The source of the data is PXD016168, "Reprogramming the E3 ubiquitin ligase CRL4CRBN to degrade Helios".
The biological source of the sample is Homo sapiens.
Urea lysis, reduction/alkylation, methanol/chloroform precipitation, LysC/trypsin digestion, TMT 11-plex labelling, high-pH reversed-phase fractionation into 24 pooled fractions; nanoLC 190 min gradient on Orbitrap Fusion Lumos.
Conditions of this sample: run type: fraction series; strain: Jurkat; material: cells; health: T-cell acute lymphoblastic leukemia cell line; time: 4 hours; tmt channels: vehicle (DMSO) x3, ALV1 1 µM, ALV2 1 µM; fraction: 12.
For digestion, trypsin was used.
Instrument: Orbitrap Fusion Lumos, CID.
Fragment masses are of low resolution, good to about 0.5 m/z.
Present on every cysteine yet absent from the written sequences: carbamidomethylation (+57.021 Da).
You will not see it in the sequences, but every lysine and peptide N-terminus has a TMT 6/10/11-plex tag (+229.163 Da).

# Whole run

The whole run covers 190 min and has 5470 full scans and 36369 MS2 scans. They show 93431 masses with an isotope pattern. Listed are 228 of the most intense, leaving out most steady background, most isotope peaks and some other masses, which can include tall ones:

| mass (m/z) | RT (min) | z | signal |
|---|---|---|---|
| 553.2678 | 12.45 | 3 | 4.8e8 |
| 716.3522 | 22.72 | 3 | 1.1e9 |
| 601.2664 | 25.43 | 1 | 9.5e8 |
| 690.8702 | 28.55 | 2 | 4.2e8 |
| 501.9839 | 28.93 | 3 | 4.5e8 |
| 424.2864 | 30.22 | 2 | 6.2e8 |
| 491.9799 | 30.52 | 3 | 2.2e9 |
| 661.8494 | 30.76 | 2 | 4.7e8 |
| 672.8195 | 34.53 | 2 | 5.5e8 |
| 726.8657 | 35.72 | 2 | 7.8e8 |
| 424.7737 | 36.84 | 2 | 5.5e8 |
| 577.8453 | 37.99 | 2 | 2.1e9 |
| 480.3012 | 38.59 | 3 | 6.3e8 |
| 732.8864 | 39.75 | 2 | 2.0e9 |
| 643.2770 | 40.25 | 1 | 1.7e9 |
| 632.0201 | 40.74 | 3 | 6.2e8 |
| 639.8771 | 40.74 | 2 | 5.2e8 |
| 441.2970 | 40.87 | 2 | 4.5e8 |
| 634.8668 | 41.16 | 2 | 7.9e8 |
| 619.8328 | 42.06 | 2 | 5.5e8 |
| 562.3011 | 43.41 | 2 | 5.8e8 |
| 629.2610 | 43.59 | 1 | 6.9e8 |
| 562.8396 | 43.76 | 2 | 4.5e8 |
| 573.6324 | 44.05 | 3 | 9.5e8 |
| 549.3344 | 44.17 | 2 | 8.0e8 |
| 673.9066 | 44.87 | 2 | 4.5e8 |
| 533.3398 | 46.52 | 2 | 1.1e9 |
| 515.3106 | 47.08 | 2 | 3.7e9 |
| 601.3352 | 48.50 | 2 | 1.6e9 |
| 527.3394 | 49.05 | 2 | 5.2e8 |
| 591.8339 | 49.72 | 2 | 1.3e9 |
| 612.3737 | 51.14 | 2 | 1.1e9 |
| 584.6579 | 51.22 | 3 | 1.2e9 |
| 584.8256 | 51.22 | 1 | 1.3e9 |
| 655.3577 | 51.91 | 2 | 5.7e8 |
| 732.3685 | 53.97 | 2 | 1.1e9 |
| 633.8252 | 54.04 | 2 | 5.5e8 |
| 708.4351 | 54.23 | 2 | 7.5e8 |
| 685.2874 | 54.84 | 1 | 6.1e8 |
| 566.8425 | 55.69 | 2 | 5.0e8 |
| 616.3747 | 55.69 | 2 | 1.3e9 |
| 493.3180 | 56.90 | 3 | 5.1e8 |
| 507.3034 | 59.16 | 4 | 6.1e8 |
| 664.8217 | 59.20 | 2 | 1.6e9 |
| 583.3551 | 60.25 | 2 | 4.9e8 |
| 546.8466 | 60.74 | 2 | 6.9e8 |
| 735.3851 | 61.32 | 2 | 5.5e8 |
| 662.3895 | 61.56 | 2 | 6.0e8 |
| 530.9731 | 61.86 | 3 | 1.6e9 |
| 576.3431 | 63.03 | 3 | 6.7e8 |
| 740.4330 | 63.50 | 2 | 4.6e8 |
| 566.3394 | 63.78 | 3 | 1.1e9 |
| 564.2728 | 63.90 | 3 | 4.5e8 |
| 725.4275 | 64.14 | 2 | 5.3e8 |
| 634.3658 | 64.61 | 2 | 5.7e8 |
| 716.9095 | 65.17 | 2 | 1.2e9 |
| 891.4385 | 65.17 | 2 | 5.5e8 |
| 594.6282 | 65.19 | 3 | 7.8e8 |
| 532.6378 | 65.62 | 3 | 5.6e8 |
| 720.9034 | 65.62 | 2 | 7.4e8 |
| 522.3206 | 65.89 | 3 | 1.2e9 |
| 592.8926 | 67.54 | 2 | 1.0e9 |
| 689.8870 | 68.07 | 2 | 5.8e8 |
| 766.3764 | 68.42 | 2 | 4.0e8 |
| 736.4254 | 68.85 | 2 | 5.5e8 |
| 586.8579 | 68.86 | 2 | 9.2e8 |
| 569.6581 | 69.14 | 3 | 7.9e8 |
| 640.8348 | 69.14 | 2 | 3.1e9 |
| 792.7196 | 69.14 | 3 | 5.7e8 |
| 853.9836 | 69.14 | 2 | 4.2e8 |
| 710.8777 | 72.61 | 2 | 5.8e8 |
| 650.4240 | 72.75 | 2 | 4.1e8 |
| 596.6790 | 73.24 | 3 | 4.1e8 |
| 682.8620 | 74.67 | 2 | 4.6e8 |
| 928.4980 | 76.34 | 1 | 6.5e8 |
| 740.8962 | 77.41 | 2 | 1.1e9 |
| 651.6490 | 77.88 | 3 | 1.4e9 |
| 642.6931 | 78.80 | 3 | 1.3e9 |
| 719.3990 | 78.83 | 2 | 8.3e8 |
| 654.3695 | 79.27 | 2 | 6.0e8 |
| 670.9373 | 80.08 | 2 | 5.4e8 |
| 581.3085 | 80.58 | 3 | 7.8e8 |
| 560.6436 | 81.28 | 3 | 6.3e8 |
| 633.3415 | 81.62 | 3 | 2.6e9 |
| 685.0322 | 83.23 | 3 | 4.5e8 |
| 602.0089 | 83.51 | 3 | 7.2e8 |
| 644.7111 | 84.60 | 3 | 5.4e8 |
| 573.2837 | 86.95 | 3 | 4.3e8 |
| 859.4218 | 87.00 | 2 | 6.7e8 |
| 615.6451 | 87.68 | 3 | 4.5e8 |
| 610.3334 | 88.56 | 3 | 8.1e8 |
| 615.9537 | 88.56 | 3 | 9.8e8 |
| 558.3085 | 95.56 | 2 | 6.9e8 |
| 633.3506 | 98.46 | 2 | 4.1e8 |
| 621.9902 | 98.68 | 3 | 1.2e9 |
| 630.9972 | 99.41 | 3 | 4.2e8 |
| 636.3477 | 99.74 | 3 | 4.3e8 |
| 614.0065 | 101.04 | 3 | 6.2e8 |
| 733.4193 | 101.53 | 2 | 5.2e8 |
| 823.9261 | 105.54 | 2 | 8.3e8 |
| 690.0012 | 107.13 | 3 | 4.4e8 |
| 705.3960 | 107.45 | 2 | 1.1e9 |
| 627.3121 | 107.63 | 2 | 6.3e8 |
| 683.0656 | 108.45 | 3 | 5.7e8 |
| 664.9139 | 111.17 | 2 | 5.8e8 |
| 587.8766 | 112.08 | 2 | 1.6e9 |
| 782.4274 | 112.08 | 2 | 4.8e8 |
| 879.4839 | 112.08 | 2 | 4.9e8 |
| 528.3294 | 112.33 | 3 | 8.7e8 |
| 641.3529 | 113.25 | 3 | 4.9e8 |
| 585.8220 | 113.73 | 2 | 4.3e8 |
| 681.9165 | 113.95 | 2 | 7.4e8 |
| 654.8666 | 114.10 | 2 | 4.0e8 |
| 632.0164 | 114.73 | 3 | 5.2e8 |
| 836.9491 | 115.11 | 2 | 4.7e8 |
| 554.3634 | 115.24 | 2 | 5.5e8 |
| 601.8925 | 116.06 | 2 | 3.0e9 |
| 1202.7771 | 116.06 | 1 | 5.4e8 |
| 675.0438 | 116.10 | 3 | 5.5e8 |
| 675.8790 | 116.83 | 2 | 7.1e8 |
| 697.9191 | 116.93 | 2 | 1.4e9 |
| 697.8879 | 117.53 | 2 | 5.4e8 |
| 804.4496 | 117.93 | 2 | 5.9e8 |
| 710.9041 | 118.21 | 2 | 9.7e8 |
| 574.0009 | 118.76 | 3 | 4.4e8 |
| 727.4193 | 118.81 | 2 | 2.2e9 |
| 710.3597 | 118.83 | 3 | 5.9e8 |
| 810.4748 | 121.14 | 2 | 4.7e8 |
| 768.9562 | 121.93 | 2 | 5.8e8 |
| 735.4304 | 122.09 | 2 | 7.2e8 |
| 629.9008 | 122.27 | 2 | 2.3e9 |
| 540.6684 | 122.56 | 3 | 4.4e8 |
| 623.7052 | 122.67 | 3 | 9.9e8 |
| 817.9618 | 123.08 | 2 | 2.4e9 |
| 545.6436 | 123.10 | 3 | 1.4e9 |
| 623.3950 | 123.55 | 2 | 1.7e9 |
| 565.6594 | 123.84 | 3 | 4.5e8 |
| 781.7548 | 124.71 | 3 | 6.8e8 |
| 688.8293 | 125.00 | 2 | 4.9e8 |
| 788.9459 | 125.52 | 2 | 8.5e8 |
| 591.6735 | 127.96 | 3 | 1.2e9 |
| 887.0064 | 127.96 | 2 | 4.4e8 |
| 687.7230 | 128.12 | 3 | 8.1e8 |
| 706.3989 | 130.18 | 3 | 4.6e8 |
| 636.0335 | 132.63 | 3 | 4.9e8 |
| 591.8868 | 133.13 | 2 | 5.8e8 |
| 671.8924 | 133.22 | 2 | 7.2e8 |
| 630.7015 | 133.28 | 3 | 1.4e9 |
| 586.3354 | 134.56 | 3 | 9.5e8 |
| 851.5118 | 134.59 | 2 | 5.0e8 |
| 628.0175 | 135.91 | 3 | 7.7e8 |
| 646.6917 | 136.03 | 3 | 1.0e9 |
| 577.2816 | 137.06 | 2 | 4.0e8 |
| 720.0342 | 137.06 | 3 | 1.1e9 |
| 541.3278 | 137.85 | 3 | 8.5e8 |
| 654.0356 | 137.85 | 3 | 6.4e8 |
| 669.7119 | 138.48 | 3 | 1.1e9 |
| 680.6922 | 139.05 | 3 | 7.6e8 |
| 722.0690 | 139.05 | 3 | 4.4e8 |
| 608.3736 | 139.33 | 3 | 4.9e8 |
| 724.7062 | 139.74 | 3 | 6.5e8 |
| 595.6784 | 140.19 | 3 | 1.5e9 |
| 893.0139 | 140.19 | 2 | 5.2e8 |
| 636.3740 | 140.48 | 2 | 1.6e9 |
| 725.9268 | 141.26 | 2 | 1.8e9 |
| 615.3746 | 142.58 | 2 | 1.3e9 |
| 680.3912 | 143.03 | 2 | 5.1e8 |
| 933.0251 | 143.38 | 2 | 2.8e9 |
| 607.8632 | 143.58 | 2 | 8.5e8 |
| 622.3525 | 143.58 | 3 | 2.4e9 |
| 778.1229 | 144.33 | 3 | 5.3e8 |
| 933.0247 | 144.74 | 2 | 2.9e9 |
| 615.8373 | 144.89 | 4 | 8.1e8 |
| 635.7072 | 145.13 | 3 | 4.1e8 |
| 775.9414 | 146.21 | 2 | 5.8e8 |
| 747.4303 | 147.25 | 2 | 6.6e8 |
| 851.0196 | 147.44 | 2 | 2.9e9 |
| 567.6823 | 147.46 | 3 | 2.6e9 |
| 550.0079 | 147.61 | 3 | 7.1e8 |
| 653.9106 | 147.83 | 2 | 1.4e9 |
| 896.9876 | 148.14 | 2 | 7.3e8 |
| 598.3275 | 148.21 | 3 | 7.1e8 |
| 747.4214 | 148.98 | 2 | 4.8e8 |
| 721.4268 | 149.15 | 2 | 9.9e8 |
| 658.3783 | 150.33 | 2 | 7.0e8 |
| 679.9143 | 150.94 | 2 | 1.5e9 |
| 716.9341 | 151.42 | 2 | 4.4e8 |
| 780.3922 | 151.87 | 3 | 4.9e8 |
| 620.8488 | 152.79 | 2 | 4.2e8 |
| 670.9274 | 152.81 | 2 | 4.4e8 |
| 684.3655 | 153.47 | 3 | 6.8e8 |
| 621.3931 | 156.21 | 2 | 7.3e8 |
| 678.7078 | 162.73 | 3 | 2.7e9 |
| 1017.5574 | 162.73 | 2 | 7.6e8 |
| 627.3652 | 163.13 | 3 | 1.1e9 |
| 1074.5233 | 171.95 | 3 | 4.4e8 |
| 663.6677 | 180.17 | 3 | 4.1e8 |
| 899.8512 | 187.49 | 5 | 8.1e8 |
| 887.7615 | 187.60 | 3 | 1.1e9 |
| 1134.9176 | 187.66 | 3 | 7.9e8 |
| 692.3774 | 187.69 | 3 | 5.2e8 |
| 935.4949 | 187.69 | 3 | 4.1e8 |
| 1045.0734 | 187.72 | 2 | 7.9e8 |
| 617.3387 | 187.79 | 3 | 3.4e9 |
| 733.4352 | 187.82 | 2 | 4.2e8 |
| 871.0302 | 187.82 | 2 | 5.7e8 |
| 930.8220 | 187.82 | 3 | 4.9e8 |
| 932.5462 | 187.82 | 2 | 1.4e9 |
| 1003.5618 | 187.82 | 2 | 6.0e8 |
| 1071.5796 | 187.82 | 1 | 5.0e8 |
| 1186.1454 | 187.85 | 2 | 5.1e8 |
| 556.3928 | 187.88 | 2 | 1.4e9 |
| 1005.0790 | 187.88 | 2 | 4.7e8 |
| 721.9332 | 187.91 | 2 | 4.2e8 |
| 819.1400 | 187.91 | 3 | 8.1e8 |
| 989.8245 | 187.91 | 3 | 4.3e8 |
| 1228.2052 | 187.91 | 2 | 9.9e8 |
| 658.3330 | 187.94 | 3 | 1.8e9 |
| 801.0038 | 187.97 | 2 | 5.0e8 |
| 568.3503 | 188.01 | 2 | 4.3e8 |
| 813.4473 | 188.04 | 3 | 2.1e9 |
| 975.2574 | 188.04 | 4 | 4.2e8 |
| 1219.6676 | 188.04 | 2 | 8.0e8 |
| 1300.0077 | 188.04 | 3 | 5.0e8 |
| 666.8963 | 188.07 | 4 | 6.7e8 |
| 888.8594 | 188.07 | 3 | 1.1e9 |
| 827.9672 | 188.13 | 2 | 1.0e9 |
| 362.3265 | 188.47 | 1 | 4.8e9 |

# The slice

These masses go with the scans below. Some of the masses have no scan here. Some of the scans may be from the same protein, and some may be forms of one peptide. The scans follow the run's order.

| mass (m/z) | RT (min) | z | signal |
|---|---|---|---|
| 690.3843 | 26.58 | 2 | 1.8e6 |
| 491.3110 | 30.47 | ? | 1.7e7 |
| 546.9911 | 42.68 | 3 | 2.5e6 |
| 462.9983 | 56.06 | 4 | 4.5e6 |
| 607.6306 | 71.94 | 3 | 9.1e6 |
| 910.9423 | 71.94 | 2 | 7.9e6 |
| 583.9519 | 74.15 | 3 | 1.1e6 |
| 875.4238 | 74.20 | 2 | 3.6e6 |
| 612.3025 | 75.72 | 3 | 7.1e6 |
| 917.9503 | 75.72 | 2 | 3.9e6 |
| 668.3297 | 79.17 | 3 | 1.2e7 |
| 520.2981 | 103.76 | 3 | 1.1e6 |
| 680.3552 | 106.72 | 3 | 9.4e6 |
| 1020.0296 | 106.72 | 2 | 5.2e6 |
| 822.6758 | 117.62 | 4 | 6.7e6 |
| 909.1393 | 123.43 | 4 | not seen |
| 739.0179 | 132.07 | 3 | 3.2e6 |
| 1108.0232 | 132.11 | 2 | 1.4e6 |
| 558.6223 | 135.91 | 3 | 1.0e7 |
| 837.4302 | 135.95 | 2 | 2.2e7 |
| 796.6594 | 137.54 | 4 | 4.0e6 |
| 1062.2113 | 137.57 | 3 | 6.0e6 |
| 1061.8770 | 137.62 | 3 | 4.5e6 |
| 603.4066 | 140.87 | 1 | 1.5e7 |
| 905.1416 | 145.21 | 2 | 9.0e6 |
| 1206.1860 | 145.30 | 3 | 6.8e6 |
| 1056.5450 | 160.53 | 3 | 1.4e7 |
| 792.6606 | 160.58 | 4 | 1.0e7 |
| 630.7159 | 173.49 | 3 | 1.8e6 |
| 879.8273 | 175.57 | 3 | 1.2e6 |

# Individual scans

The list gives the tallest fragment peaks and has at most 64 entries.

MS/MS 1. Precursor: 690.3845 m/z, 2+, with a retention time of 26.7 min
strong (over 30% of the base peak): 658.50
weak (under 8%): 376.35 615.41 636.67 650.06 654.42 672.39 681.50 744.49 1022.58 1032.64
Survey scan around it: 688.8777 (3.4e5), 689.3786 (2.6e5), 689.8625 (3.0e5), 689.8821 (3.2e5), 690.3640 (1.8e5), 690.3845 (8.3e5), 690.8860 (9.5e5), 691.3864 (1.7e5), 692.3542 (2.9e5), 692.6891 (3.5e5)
Peak assignments:
m/z 376.35: y1 +K
m/z 615.41: b3 +QQE
m/z 744.49: b4 +E
m/z 681.50: precursor-H2O++
Best candidate: QQEELM(+15.99)K
Estimated probability: 90%
From: Splicing factor Cactin (CACTIN, Q8WUQ7)

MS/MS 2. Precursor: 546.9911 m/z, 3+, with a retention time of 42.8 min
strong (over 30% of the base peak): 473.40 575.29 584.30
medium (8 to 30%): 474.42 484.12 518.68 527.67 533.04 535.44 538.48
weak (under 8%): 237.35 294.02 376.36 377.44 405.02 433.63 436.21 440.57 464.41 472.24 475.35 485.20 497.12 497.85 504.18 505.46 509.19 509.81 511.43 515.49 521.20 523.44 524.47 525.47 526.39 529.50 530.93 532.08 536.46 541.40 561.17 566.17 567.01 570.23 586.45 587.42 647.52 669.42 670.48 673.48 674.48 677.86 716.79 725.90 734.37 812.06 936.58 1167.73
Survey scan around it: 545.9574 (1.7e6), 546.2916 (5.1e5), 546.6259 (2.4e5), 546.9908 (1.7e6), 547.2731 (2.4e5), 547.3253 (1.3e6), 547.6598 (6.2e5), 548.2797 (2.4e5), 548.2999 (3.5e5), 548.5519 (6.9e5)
Peak assignments:
m/z 376.36: y1 +K
m/z 473.40: y2 +P
m/z 237.35: y2++
m/z 586.45: y3 +L
m/z 673.48: y4 +S
m/z 405.02: b5++
m/z 433.63: b6++ +G
m/z 484.12: b7++ +T
m/z 527.67: b8++ +S
m/z 584.30: b9++ +L
m/z 518.68: b8-H2O++ or b8-NH3++
m/z 575.29: b9-H2O++ or b9-NH3++
Best candidate: HLEAQGTSLPK
Estimated probability: 99%
From: Nucleolus and neural progenitor protein (NEPRO, Q6NW34)

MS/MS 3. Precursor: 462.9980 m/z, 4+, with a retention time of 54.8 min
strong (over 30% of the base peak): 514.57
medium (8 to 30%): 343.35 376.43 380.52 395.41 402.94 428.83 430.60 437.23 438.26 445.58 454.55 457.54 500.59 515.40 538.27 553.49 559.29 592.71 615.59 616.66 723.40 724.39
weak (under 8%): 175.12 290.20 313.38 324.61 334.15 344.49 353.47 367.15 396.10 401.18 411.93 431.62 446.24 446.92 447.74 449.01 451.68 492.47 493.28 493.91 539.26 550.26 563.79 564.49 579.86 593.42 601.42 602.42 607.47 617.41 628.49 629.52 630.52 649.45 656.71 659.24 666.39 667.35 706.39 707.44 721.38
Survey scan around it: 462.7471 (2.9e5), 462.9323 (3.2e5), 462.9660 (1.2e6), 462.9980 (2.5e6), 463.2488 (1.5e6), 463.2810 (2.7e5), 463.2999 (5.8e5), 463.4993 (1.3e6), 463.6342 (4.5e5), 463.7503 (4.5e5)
Peak assignments:
m/z 175.12: y1 +R
m/z 290.20: y2 +D
m/z 437.23: y3 +F
m/z 538.27: y4 +T
m/z 666.39: y5 +Q
m/z 723.40: y6 +G
m/z 514.57: b6++
m/z 343.35: b6+++
m/z 376.43: b7+++ +V
m/z 592.71: b8++ +G
m/z 395.41: b8+++
m/z 438.26: b9+++ +Q
m/z 559.29: b12+++ +TFD
m/z 402.94: y7-H2O++
m/z 539.26: y4 isotope
m/z 667.35: y5 isotope
m/z 724.39: y6 isotope
Best candidate: RFPPYHVGQTFDR
Estimated probability: 99%
From: Y-box-binding protein 3 (YBX3, P16989)

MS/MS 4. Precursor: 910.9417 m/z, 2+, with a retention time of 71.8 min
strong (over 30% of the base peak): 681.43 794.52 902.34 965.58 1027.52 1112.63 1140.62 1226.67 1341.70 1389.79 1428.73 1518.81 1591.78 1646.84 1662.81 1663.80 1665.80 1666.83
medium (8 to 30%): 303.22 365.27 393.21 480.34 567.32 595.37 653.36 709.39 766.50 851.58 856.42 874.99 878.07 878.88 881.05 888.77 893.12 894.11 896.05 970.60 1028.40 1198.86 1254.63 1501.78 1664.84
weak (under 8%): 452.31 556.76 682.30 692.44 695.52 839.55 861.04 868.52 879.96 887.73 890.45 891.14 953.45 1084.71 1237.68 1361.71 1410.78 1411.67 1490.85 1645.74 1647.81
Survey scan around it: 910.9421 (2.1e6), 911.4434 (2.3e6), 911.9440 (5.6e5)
Peak assignments:
m/z 303.22: y2 +QR
m/z 595.37: y4 +YE
m/z 709.39: y5 +N
m/z 856.42: y6 +F
m/z 970.60: y7 +N
m/z 1027.52: y8 +G
m/z 1140.62: y9 +L
m/z 1254.63: y10 +N
m/z 1341.70: y11 +S
m/z 1428.73: y12 +S
m/z 393.21: b1 +Y
m/z 480.34: b2 +S
m/z 567.32: b3 +S
m/z 681.43: b4 +N
m/z 794.52: b5 +L
m/z 851.58: b6 +G
m/z 965.58: b7 +N
m/z 1112.63: b8 +F
m/z 1226.67: b9 +N
m/z 1389.79: b10 +Y
m/z 1518.81: b11 +E
m/z 1646.84: b12 +Q
m/z 692.44: y5-NH3
m/z 839.55: y6-NH3
m/z 953.45: y7-NH3
m/z 1237.68: y10-NH3
m/z 1410.78: y12-H2O
m/z 1411.67: y12-NH3
m/z 1501.78: b11-NH3
m/z 365.27: a1
m/z 452.31: a2
m/z 653.36: a4
m/z 766.50: a5
m/z 1084.71: a8
m/z 1361.71: a10
m/z 1490.85: a11
m/z 902.34: precursor-H2O++
m/z 682.30: b4 isotope
m/z 1028.40: y8 isotope
m/z 1647.81: b12 isotope
Best candidate: YSSNLGNFNYEQR
Estimated probability: 99%
From: Apoptosis inhibitor 5 (API5, Q9BZZ5)

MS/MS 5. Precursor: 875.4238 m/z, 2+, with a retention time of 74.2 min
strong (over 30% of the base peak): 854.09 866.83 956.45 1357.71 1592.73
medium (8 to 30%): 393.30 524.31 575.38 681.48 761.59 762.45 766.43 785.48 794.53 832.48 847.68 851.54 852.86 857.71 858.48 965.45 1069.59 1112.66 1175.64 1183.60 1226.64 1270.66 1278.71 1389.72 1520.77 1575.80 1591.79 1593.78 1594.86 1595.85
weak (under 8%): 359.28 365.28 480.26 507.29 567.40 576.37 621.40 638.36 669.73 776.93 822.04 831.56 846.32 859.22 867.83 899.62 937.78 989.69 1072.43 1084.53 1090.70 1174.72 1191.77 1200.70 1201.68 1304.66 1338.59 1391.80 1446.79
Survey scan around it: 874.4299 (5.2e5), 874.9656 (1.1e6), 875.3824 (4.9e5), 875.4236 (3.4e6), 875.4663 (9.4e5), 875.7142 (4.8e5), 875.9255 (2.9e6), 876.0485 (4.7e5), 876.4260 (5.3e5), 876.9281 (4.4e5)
Peak assignments:
m/z 524.31: y4
m/z 638.36: y5 +N
m/z 785.48: y6 +F
m/z 899.62: y7 +N
m/z 956.45: y8 +G
m/z 1069.59: y9 +L
m/z 1183.60: y10 +N
m/z 1270.66: y11 +S
m/z 1357.71: y12 +S
m/z 393.30: b1 +Y
m/z 480.26: b2 +S
m/z 567.40: b3 +S
m/z 681.48: b4 +N
m/z 794.53: b5 +L
m/z 851.54: b6 +G
m/z 965.45: b7 +N
m/z 1112.66: b8 +F
m/z 1226.64: b9 +N
m/z 1389.72: b10 +Y
m/z 1446.79: b11 +G
m/z 1575.80: b12 +E
m/z 507.29: y4-NH3
m/z 621.40: y5-NH3
m/z 365.28: a1
m/z 766.43: a5
m/z 866.83: precursor-H2O++
Best candidate: YSSNLGNFNYGER
Estimated probability: 99%
From: a variant or close relative of Apoptosis inhibitor 5 (API5, Q9BZZ5)

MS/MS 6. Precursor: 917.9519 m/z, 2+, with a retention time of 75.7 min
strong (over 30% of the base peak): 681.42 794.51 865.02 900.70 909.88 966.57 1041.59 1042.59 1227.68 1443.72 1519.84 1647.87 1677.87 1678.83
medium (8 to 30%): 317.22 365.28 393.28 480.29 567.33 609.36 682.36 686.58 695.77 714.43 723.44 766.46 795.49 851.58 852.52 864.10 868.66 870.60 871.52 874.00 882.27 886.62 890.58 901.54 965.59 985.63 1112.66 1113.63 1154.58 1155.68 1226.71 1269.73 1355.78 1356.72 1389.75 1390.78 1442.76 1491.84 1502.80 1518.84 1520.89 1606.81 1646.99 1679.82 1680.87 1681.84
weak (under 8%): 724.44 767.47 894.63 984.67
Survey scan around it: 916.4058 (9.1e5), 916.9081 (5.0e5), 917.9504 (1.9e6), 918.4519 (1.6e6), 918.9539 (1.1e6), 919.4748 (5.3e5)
Relative to scan 4, this peptide measures about 14.02 Da heavier. Recurring here: that scan's b5, b6, b7, b8, b9, b10, b11 and b12. Shifted by that mass: that scan's y2 to 317.22, y4 to 609.36, y5 to 723.44, y6 to 870.60, y7 to 984.67.
Peak assignments:
m/z 317.22: y2 +QR(+14.02)
m/z 609.36: y4 +YE
m/z 723.44: y5 +N
m/z 870.60: y6 +F
m/z 984.67: y7 +N
m/z 1041.59: y8 +G
m/z 1154.58: y9 +L
m/z 1355.78: y11 +SN
m/z 1442.76: y12 +S
m/z 393.28: b1 +Y
m/z 480.29: b2 +S
m/z 567.33: b3 +S
m/z 681.42: b4 +N
m/z 794.51: b5 +L
m/z 851.58: b6 +G
m/z 965.59: b7 +N
m/z 1112.66: b8 +F
m/z 1226.71: b9 +N
m/z 1389.75: b10 +Y
m/z 1518.84: b11 +E
m/z 1646.99: b12 +Q
m/z 365.28: a1
m/z 766.46: a5
m/z 909.88: precursor-NH3++
m/z 852.52: b6 isotope
m/z 871.52: y6 isotope
Best candidate: YSSNLGNFNYEQR(+14.02)
Estimated probability: 90%
From: Apoptosis inhibitor 5 (API5, Q9BZZ5)

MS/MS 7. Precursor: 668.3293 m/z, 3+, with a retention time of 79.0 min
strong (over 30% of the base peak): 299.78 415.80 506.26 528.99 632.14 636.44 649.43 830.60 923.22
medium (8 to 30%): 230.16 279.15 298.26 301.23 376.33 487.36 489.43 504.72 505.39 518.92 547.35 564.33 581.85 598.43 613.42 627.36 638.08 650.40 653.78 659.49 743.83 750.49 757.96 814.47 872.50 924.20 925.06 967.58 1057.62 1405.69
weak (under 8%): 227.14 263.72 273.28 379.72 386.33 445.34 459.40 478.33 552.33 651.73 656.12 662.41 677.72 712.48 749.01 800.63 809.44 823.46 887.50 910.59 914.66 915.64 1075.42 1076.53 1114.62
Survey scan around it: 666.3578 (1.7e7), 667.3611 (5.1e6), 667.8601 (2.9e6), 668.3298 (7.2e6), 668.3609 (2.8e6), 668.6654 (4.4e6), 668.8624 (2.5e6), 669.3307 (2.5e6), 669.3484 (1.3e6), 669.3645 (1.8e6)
Peak assignments:
m/z 376.33: y1 +K
m/z 489.43: y2 +L
m/z 649.43: y3 +C
m/z 750.49: y4 +T
m/z 910.59: y5 +C
m/z 967.58: y6 +G
m/z 1114.62: y7 +F
m/z 1405.69: y9 +CM
m/z 809.44: y11++ +PD
m/z 386.33: b1 +R
m/z 598.43: b3 +PD
m/z 299.78: b3++
m/z 379.72: b4++ +C
m/z 445.34: b5++ +M
m/z 518.92: b6++ +F
m/z 547.35: b7++ +G
m/z 627.36: b8++ +C
m/z 677.72: b9++ +T
m/z 757.96: b10++ +C
m/z 814.47: b11++ +L
m/z 800.63: y11-H2O++
m/z 872.50: b5-NH3
m/z 1076.53: b7-NH3
m/z 749.01: b10-H2O++
m/z 662.41: precursor-H2O+++
m/z 650.40: y3 isotope
Best candidate: RPDCMFGCTCLK
Estimated probability: 99%
From: MAX gene-associated protein (MGA, Q8IWI9)

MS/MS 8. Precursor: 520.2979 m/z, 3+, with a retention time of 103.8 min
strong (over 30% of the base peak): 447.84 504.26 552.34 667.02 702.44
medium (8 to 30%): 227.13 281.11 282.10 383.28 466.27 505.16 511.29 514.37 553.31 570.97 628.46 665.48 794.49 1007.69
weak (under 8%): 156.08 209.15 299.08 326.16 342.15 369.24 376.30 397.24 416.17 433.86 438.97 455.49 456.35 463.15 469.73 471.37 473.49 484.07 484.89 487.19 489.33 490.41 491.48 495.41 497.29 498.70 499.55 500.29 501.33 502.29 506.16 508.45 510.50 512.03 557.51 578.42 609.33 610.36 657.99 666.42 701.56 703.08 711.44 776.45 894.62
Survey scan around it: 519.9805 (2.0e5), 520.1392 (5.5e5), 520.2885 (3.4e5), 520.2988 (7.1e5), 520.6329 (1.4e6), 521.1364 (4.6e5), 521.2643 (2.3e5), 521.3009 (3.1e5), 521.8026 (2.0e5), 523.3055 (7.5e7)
Peak assignments:
m/z 156.08: y1 +H
m/z 227.13: y2 +A
m/z 342.15: y3 +D
m/z 552.34: y5 +PL
m/z 665.48: y6 +L
m/z 794.49: y7 +E
m/z 466.27: y8++ +H
m/z 557.51: b3 +LLT
m/z 628.46: b4 +A
m/z 383.28: b5++ +H
m/z 894.62: b6 +E
m/z 447.84: b6++
m/z 1007.69: b7 +L
m/z 504.26: b7++
m/z 667.02: b10++ +PLD
m/z 702.44: b11++ +A
m/z 209.15: y2-H2O
m/z 776.45: y7-H2O
m/z 514.37: precursor-H2O+++
m/z 553.31: y5 isotope
m/z 666.42: y6 isotope
Best candidate: LLTAHELPLDAH
Estimated probability: 99%
From: Splicing factor Cactin (CACTIN, Q8WUQ7)

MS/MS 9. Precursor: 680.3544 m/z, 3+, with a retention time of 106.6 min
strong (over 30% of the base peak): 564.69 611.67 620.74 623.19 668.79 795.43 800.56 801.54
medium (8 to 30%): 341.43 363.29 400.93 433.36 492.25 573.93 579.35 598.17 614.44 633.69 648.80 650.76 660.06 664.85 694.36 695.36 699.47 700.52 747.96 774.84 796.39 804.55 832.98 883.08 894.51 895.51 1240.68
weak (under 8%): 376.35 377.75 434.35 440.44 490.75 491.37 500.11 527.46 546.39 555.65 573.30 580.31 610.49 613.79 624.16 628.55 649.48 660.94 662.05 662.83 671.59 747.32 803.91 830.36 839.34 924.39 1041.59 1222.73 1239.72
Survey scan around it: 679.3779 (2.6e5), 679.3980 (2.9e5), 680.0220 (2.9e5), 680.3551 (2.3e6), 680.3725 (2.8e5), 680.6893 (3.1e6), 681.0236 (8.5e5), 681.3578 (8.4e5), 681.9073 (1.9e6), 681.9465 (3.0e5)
Peak assignments:
m/z 363.29: y3 +STR
m/z 492.25: y4 +E
m/z 579.35: y5 +S
m/z 694.36: y6 +D
m/z 795.43: y7 +T
m/z 894.51: y8 +V
m/z 1041.59: y9 +F
m/z 1239.72: y11 +PT
m/z 620.74: y11++
m/z 527.46: b3 +SPL
m/z 628.55: b4 +T
m/z 699.47: b5 +A
m/z 800.56: b6 +T
m/z 400.93: b6++
m/z 573.30: b9++ +PTF
m/z 623.19: b10++ +V
m/z 774.84: b13++ +TDS
m/z 747.96: y14-H2O++
m/z 804.55: y15-H2O++
m/z 610.49: b4-H2O
m/z 564.69: b9-H2O++
m/z 580.31: y5 isotope
m/z 695.36: y6 isotope
m/z 700.52: b5 isotope
m/z 796.39: y7 isotope
m/z 801.54: b6 isotope
Best candidate: SPLTATPTFVTDSESTR
Estimated probability: 99%
From: Nuclear receptor subfamily 2 group C member 1 (NR2C1, P13056)

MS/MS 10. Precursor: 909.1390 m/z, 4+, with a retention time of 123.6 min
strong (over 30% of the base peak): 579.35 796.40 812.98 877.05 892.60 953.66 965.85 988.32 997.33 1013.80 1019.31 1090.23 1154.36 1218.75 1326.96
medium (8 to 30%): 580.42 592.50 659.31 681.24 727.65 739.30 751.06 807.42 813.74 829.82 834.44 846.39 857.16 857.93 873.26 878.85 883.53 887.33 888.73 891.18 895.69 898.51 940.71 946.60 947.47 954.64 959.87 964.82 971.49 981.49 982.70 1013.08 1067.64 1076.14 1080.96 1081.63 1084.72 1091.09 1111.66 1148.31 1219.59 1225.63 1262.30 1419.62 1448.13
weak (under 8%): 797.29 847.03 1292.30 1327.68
Peak assignments:
m/z 579.35: y4
m/z 739.30: y5 +C
m/z 796.40: y6 +G
m/z 981.49: y8 +GQ
m/z 971.49: y16++
m/z 1225.63: y20++
m/z 592.50: b8++
m/z 846.39: b12++
m/z 953.66: b14++ +LT
m/z 997.33: b15++ +S
m/z 1090.23: b16++ +W
m/z 1154.36: b17++ +Q
m/z 1218.75: b18++ +E
m/z 1262.30: b19++ +S
m/z 1326.96: b20++ +E
m/z 580.42: y4 isotope
m/z 797.29: y6 isotope
Best candidate: IEPCGHLM(+15.99)CTSCLTSWQESEGQGCPFCR picked at isotope +1
Estimated probability: 70%
Runners-up: IEPCGHLM(+15.99)CTSCLTSWQ(+0.98)ESEGQGCPFCR, probability 10%; IEPCGHLM(+15.99)CTSCLTSWQESEGQ(+0.98)GCPFCR, probability 5%
From: E3 ubiquitin-protein ligase CBL (CBL, P22681), if the peptide is right

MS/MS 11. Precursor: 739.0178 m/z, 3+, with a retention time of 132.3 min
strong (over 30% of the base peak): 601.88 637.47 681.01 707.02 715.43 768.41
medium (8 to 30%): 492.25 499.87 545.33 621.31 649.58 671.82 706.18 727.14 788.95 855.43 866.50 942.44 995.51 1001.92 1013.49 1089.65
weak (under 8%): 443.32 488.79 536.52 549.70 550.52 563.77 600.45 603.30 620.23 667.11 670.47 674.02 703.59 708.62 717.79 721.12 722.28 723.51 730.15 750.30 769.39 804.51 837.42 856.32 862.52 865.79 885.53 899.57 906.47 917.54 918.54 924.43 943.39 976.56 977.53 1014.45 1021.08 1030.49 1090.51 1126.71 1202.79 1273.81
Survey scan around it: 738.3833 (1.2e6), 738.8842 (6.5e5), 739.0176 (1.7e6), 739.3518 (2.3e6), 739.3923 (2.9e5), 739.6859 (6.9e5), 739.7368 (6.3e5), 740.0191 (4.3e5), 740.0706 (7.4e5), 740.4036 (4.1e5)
Peak assignments:
m/z 492.25: y4
m/z 621.31: y5 +E
m/z 768.41: y6 +F
m/z 855.43: y7 +S
m/z 942.44: y8 +S
m/z 1013.49: y9 +A
m/z 1126.71: y10 +I
m/z 563.77: y10++
m/z 600.45: b3 +QEI
m/z 976.56: b6 +SEC
m/z 1089.65: b7 +L
m/z 545.33: b7++
m/z 1202.79: b8 +I
m/z 601.88: b8++
m/z 1273.81: b9 +A
m/z 637.47: b9++
m/z 681.01: b10++ +S
m/z 862.52: b13++ +SFE
m/z 1021.08: b16++ +DDS
m/z 603.30: y5-H2O
m/z 837.42: y7-H2O
m/z 924.43: y8-H2O
m/z 995.51: y9-H2O
m/z 670.47: b4-NH3
m/z 715.43: b11-H2O++
m/z 788.95: b12-H2O++
m/z 769.39: y6 isotope
m/z 856.32: y7 isotope
m/z 943.39: y8 isotope
m/z 1014.45: y9 isotope
m/z 1090.51: b7 isotope
Best candidate: QEISECLIASSFEDDSR
Estimated probability: 99%
From: MAX gene-associated protein (MGA, Q8IWI9)

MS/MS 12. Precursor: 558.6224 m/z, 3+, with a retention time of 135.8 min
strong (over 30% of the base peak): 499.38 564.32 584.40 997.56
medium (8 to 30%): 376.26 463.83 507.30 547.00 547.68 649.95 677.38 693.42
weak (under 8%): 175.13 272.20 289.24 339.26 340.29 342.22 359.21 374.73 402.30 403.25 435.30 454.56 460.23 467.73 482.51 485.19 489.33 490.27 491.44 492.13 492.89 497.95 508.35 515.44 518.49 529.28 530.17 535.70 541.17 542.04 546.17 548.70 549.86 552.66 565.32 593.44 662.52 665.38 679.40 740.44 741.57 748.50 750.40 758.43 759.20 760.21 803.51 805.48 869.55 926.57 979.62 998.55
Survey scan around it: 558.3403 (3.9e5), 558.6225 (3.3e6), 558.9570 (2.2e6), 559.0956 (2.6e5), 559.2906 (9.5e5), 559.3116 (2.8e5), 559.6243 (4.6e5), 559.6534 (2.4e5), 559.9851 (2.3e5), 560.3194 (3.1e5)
Peak assignments:
m/z 376.26: y3 +SNR
m/z 507.30: y4 +M
m/z 564.32: y5 +G
m/z 677.38: y6 +L
m/z 339.26: y6++
m/z 805.48: y8 +GA
m/z 403.25: y8++
m/z 467.73: y9++ +E
m/z 593.44: b3 +SYI
m/z 740.44: b4 +F
m/z 869.55: b5 +E
m/z 926.57: b6 +G
m/z 463.83: b6++
m/z 997.56: b7 +A
m/z 499.38: b7++
m/z 584.40: b9++ +LG
m/z 649.95: b10++ +M
m/z 693.42: b11++ +S
m/z 979.62: b7-H2O
m/z 547.00: b8-H2O++
m/z 508.35: y4 isotope
m/z 998.55: b7 isotope
Best candidate: SYIFEGALGMSNR
Estimated probability: 99%
From: Vacuolar ATPase assembly integral membrane protein VMA21 (VMA21, Q3ZAQ7)

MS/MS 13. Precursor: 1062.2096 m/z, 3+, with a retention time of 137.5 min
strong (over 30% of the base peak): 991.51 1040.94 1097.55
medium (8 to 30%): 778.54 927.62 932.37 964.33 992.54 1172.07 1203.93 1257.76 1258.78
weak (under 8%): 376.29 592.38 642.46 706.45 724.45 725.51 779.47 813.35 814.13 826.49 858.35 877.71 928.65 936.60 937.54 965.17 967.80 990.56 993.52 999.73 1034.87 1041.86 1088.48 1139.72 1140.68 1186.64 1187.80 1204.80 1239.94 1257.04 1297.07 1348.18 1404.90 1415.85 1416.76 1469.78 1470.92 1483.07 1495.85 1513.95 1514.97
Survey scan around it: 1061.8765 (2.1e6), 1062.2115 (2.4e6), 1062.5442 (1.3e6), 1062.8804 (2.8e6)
Peak assignments:
m/z 778.54: y5
m/z 990.56: y7 +PD
m/z 1186.64: y9 +PV
m/z 1257.76: y10 +A
m/z 1469.78: y12 +PD
m/z 1239.94: y21++
m/z 936.60: y24+++ +ISE
m/z 706.45: b4
m/z 964.33: b15++
m/z 1203.93: b20++
m/z 1297.07: b22++ +GE
m/z 991.51: b7 or y16++
m/z 1097.55: b18++ or y18++
m/z 779.47: y5 isotope
m/z 1187.80: y9 isotope
m/z 1258.78: y10 isotope
m/z 1470.92: y12 isotope
Best candidate: M(+15.99)ISEGLDPDLLERPDAPVPDGESEK picked at isotope +1
Estimated probability: 99%
From: WASH complex subunit 3 (WASHC3, Q9Y3C0)

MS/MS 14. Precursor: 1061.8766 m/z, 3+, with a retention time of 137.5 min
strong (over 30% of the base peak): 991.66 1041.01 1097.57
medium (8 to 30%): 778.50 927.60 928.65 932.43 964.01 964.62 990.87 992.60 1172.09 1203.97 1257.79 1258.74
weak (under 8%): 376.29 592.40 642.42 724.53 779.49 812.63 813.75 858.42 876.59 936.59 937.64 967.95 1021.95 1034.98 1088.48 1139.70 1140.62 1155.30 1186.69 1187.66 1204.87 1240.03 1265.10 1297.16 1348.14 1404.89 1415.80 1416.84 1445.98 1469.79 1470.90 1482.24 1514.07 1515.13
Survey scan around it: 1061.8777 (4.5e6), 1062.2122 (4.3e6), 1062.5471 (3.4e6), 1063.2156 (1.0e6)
Peak assignments:
m/z 592.40: y3 +SEK
m/z 778.50: y5 +GE
m/z 1186.69: y9
m/z 1257.79: y10 +A
m/z 813.75: y13++ +RPD
m/z 1240.03: y21++
m/z 1348.14: y23++ +SE
m/z 936.59: y24+++ +I
m/z 991.66: b7
m/z 964.01: b15++
m/z 1203.97: b20++
m/z 990.87: b16-H2O++ or y16++
m/z 779.49: y5 isotope
m/z 992.60: b7 isotope
m/z 1187.66: y9 isotope
m/z 1258.74: y10 isotope
Best candidate: M(+15.99)ISEGLDPDLLERPDAPVPDGESEK
Estimated probability: 99%
From: WASH complex subunit 3 (WASHC3, Q9Y3C0)

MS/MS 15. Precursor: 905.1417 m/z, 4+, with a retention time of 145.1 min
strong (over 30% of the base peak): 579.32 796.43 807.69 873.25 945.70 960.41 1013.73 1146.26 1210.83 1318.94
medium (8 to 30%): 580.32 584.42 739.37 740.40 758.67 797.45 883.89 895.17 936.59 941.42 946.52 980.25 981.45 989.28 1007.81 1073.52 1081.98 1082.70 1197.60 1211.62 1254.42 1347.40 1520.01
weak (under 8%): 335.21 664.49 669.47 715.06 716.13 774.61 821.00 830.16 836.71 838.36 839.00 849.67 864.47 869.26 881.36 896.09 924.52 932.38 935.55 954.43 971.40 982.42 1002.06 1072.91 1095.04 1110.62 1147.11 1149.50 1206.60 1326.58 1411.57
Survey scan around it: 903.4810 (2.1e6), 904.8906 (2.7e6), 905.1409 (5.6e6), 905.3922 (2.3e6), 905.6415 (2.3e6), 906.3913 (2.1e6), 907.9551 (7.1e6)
Peak assignments:
m/z 335.21: y2 +CR
m/z 579.32: y4 +PF
m/z 739.37: y5 +C
m/z 796.43: y6 +G
m/z 924.52: y7 +Q
m/z 1110.62: y9 +EG
m/z 1197.60: y10 +S
m/z 1326.58: y11 +E
m/z 821.00: y13++ +WQ
m/z 864.47: y14++ +S
m/z 971.40: y16++ +LT
m/z 1095.04: y18++ +SC
m/z 584.42: b8++
m/z 715.06: b10++ +CT
m/z 758.67: b11++ +S
m/z 838.36: b12++ +C
m/z 895.17: b13++ +L
m/z 945.70: b14++ +T
m/z 989.28: b15++ +S
m/z 1081.98: b16++ +W
m/z 1146.26: b17++ +Q
m/z 1210.83: b18++ +E
m/z 1254.42: b19++ +S
m/z 1318.94: b20++ +E
m/z 1520.01: b24++
m/z 936.59: b14-H2O++
m/z 980.25: b15-H2O++
m/z 1347.40: b21++ or y22++
m/z 580.32: y4 isotope
m/z 740.40: y5 isotope
m/z 797.45: y6 isotope
Best candidate: IEPCGHLMCTSCLTSWQESEGQGCPFCR picked at isotope +1
Estimated probability: 99%
From: E3 ubiquitin-protein ligase CBL (CBL, P22681)

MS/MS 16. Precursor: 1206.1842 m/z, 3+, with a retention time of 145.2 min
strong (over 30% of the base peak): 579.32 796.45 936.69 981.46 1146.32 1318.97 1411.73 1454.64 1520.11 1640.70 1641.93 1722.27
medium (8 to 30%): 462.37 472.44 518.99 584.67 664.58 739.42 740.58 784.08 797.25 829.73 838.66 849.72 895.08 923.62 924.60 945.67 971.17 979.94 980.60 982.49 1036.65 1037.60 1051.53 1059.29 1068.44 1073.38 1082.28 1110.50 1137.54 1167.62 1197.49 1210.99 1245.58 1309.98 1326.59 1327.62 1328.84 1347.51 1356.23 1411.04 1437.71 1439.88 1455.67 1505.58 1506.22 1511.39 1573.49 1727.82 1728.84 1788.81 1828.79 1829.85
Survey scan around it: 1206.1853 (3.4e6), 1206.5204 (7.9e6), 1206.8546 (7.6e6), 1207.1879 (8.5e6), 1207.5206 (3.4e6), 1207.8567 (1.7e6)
Peak assignments:
m/z 579.32: y4
m/z 739.42: y5 +C
m/z 796.45: y6 +G
m/z 981.46: y8 +GQ
m/z 1110.50: y9 +E
m/z 1197.49: y10 +S
m/z 1326.59: y11 +E
m/z 1454.64: y12 +Q
m/z 1640.70: y13 +W
m/z 1727.82: y14 +S
m/z 1828.79: y15 +T
m/z 1051.53: y17++ +CL
m/z 1573.49: y26++
m/z 472.44: b2 +IE
m/z 923.62: b6
m/z 462.37: b6++
m/z 1036.65: b7 +L
m/z 518.99: b7++
m/z 1167.62: b8 +M
m/z 664.58: b9++ +C
m/z 838.66: b12++ +TSC
m/z 1788.81: b13 +L
m/z 895.08: b13++
m/z 945.67: b14++ +T
m/z 1082.28: b16++ +SW
m/z 1146.32: b17++ +Q
m/z 1210.99: b18++ +E
m/z 1318.97: b20++ +SE
m/z 1411.04: b22++ +GQ
m/z 1439.88: b23++ +G
m/z 1520.11: b24++ +C
m/z 1641.93: b26++ +PF
m/z 936.69: b14-H2O++
m/z 1347.51: y22++ or b21++
m/z 924.60: b6 isotope
m/z 982.49: y8 isotope
m/z 1455.67: y12 isotope
m/z 1728.84: y14 isotope
m/z 1829.85: y15 isotope
Best candidate: IEPCGHLMCTSCLTSWQESEGQGCPFCR
Estimated probability: 99%
From: E3 ubiquitin-protein ligase CBL (CBL, P22681)

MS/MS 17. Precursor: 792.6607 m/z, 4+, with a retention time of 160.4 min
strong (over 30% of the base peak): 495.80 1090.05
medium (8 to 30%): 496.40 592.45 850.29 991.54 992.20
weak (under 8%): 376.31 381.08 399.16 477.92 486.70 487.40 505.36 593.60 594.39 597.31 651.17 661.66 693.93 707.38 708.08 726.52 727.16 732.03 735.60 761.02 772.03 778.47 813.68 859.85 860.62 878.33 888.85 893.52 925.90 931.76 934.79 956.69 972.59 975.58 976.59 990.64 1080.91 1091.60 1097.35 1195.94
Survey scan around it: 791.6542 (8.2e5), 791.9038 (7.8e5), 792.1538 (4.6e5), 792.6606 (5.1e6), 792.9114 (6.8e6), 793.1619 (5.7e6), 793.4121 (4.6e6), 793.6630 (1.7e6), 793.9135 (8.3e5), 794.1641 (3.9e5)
Against scan 14, the neutral mass is about 15.99 Da lighter. Recurring here: scan 14's y3 and y5. Shifted by that mass: that scan's b7 to 975.58.
Peak assignments:
m/z 376.31: y1 +K
m/z 505.36: y2 +E
m/z 592.45: y3 +S
m/z 778.47: y5 +GE
m/z 990.64: y7 +PD
m/z 495.80: y7++
m/z 735.60: y12++
m/z 878.33: y14++ +ER
m/z 732.03: y18+++
m/z 975.58: b7
m/z 850.29: b13++
m/z 1090.05: b18++
m/z 487.40: y2-H2O
m/z 593.60: y3 isotope
m/z 976.59: b7 isotope
Best candidate: MISEGLDPDLLERPDAPVPDGESEK
Estimated probability: 99%
From: WASH complex subunit 3 (WASHC3, Q9Y3C0)

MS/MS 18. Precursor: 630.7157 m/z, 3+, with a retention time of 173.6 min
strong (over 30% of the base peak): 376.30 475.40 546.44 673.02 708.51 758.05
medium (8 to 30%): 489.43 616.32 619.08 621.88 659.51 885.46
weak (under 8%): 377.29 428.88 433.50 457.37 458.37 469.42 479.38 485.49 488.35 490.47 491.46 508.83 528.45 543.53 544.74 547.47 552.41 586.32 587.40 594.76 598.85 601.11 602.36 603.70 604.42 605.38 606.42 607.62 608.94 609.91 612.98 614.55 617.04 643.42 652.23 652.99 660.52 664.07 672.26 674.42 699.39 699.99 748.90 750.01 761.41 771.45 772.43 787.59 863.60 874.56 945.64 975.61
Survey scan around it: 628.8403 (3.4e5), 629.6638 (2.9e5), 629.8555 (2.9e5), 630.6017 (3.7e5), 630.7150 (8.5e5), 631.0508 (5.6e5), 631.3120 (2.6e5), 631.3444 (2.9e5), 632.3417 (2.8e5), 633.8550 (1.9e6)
Peak assignments:
m/z 376.30: y1 +K
m/z 475.40: y2 +V
m/z 546.44: y3 +A
m/z 659.51: y4 +L
m/z 787.59: y5 +Q
m/z 508.83: y7++ +TQ
m/z 608.94: y9++ +SL
m/z 674.42: b4
m/z 761.41: b5 +S
m/z 874.56: b6 +L
m/z 975.61: b7 +T
m/z 616.32: b9++ +QQ
m/z 673.02: b10++ +L
m/z 708.51: b11++ +A
m/z 758.05: b12++ +V
m/z 377.29: y1 isotope
m/z 547.47: y3 isotope
m/z 660.52: y4 isotope
Best candidate: TTLESLTQQLAVK
Estimated probability: 99%
From: Transcription factor SOX-5 (SOX5, P35711)

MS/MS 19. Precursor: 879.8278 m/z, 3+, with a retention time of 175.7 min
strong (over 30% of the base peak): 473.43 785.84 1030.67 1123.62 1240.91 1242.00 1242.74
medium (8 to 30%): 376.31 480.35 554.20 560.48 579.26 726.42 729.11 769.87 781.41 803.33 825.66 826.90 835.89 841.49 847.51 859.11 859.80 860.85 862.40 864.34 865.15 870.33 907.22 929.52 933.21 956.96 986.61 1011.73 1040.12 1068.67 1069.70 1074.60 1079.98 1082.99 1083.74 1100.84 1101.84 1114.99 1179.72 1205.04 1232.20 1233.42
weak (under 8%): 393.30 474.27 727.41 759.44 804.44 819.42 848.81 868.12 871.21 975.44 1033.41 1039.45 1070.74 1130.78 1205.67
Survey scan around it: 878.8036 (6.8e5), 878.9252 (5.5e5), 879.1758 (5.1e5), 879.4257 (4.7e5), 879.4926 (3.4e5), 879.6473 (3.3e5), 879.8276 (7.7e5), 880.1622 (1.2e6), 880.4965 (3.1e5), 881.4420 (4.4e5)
Peak assignments:
m/z 376.31: y1 +K
m/z 473.43: y2 +P
m/z 560.48: y3 +S
m/z 1100.84: y8
m/z 729.11: y11++ +SLR
m/z 785.84: y12++ +L
m/z 907.22: y14++ +NE
m/z 956.96: y15++ +V
m/z 1079.98: y17++ +VF
m/z 1123.62: y18++ +S
m/z 393.30: b1 +Y
m/z 480.35: b2 +S
m/z 579.26: b3 +V
m/z 726.42: b4 +F
m/z 825.66: b5 +V
m/z 1068.67: b7 +NE
m/z 769.87: b11++
m/z 975.44: b15++
m/z 986.61: y7-NH3
m/z 474.27: y2 isotope
m/z 727.41: b4 isotope
m/z 1069.70: b7 isotope
m/z 1101.84: y8 isotope
Best candidate: YSVFVNELSLRPISNESPK
Estimated probability: 99%
From: Conserved oligomeric Golgi complex subunit 2 (COG2, Q14746)

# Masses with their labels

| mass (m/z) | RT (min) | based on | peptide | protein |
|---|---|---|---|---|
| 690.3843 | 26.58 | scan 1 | QQEELM(+15.99)K | CACTIN |
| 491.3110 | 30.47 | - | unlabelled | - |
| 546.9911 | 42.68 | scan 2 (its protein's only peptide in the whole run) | HLEAQGTSLPK | NEPRO (rests on one peptide) |
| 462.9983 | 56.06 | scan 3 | RFPPYHVGQTFDR | YBX3 |
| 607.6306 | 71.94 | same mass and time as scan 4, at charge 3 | YSSNLGNFNYEQR | API5 |
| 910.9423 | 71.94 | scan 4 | YSSNLGNFNYEQR | API5 |
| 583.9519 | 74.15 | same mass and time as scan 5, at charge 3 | YSSNLGNFNYGER | a variant or close relative of API5 |
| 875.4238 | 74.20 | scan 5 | YSSNLGNFNYGER | a variant or close relative of API5 |
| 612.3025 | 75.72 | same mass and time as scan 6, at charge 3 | YSSNLGNFNYEQR(+14.02) | API5 |
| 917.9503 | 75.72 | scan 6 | YSSNLGNFNYEQR(+14.02) | API5 |
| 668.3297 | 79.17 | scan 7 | RPDCMFGCTCLK | MGA |
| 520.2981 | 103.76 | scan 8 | LLTAHELPLDAH | CACTIN |
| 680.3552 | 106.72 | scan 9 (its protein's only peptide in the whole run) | SPLTATPTFVTDSESTR | NR2C1 (rests on one peptide) |
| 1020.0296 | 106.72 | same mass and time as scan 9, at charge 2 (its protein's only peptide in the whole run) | SPLTATPTFVTDSESTR | NR2C1 (rests on one peptide) |
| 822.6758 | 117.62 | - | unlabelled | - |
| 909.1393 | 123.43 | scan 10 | IEPCGHLM(+15.99)CTSCLTSWQESEGQGCPFCR picked at isotope +1 (uncertain) | CBL, if the peptide is right |
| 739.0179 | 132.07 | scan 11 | QEISECLIASSFEDDSR | MGA |
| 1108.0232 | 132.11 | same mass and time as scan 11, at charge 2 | QEISECLIASSFEDDSR | MGA |
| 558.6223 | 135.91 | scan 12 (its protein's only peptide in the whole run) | SYIFEGALGMSNR | VMA21 (rests on one peptide) |
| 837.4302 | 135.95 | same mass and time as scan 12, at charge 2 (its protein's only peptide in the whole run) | SYIFEGALGMSNR | VMA21 (rests on one peptide) |
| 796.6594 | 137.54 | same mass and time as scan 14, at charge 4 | M(+15.99)ISEGLDPDLLERPDAPVPDGESEK | WASHC3 |
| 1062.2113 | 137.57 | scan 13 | M(+15.99)ISEGLDPDLLERPDAPVPDGESEK picked at isotope +1 | WASHC3 |
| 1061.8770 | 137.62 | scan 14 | M(+15.99)ISEGLDPDLLERPDAPVPDGESEK | WASHC3 |
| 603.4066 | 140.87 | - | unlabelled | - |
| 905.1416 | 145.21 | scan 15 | IEPCGHLMCTSCLTSWQESEGQGCPFCR picked at isotope +1 | CBL |
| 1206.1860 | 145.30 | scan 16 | IEPCGHLMCTSCLTSWQESEGQGCPFCR | CBL |
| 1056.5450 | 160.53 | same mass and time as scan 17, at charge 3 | MISEGLDPDLLERPDAPVPDGESEK | WASHC3 |
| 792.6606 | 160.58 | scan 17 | MISEGLDPDLLERPDAPVPDGESEK | WASHC3 |
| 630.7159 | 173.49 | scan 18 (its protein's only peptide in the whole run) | TTLESLTQQLAVK | SOX5 (rests on one peptide) |
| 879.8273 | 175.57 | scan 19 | YSVFVNELSLRPISNESPK | COG2 |

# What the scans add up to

- Scans 1 and 8: 2 peptides of Splicing factor Cactin (CACTIN, Q8WUQ7). These scans cover residues 152-158 and 563-574 of its 758 residues.
- Scans 4, 5 and 6: 2 peptides of Apoptosis inhibitor 5 (API5, Q9BZZ5) or of its close relatives.
- Scans 7 and 11: 2 peptides of MAX gene-associated protein (MGA, Q8IWI9). These scans cover residues 350-366 and 1073-1084 of its 3065 residues.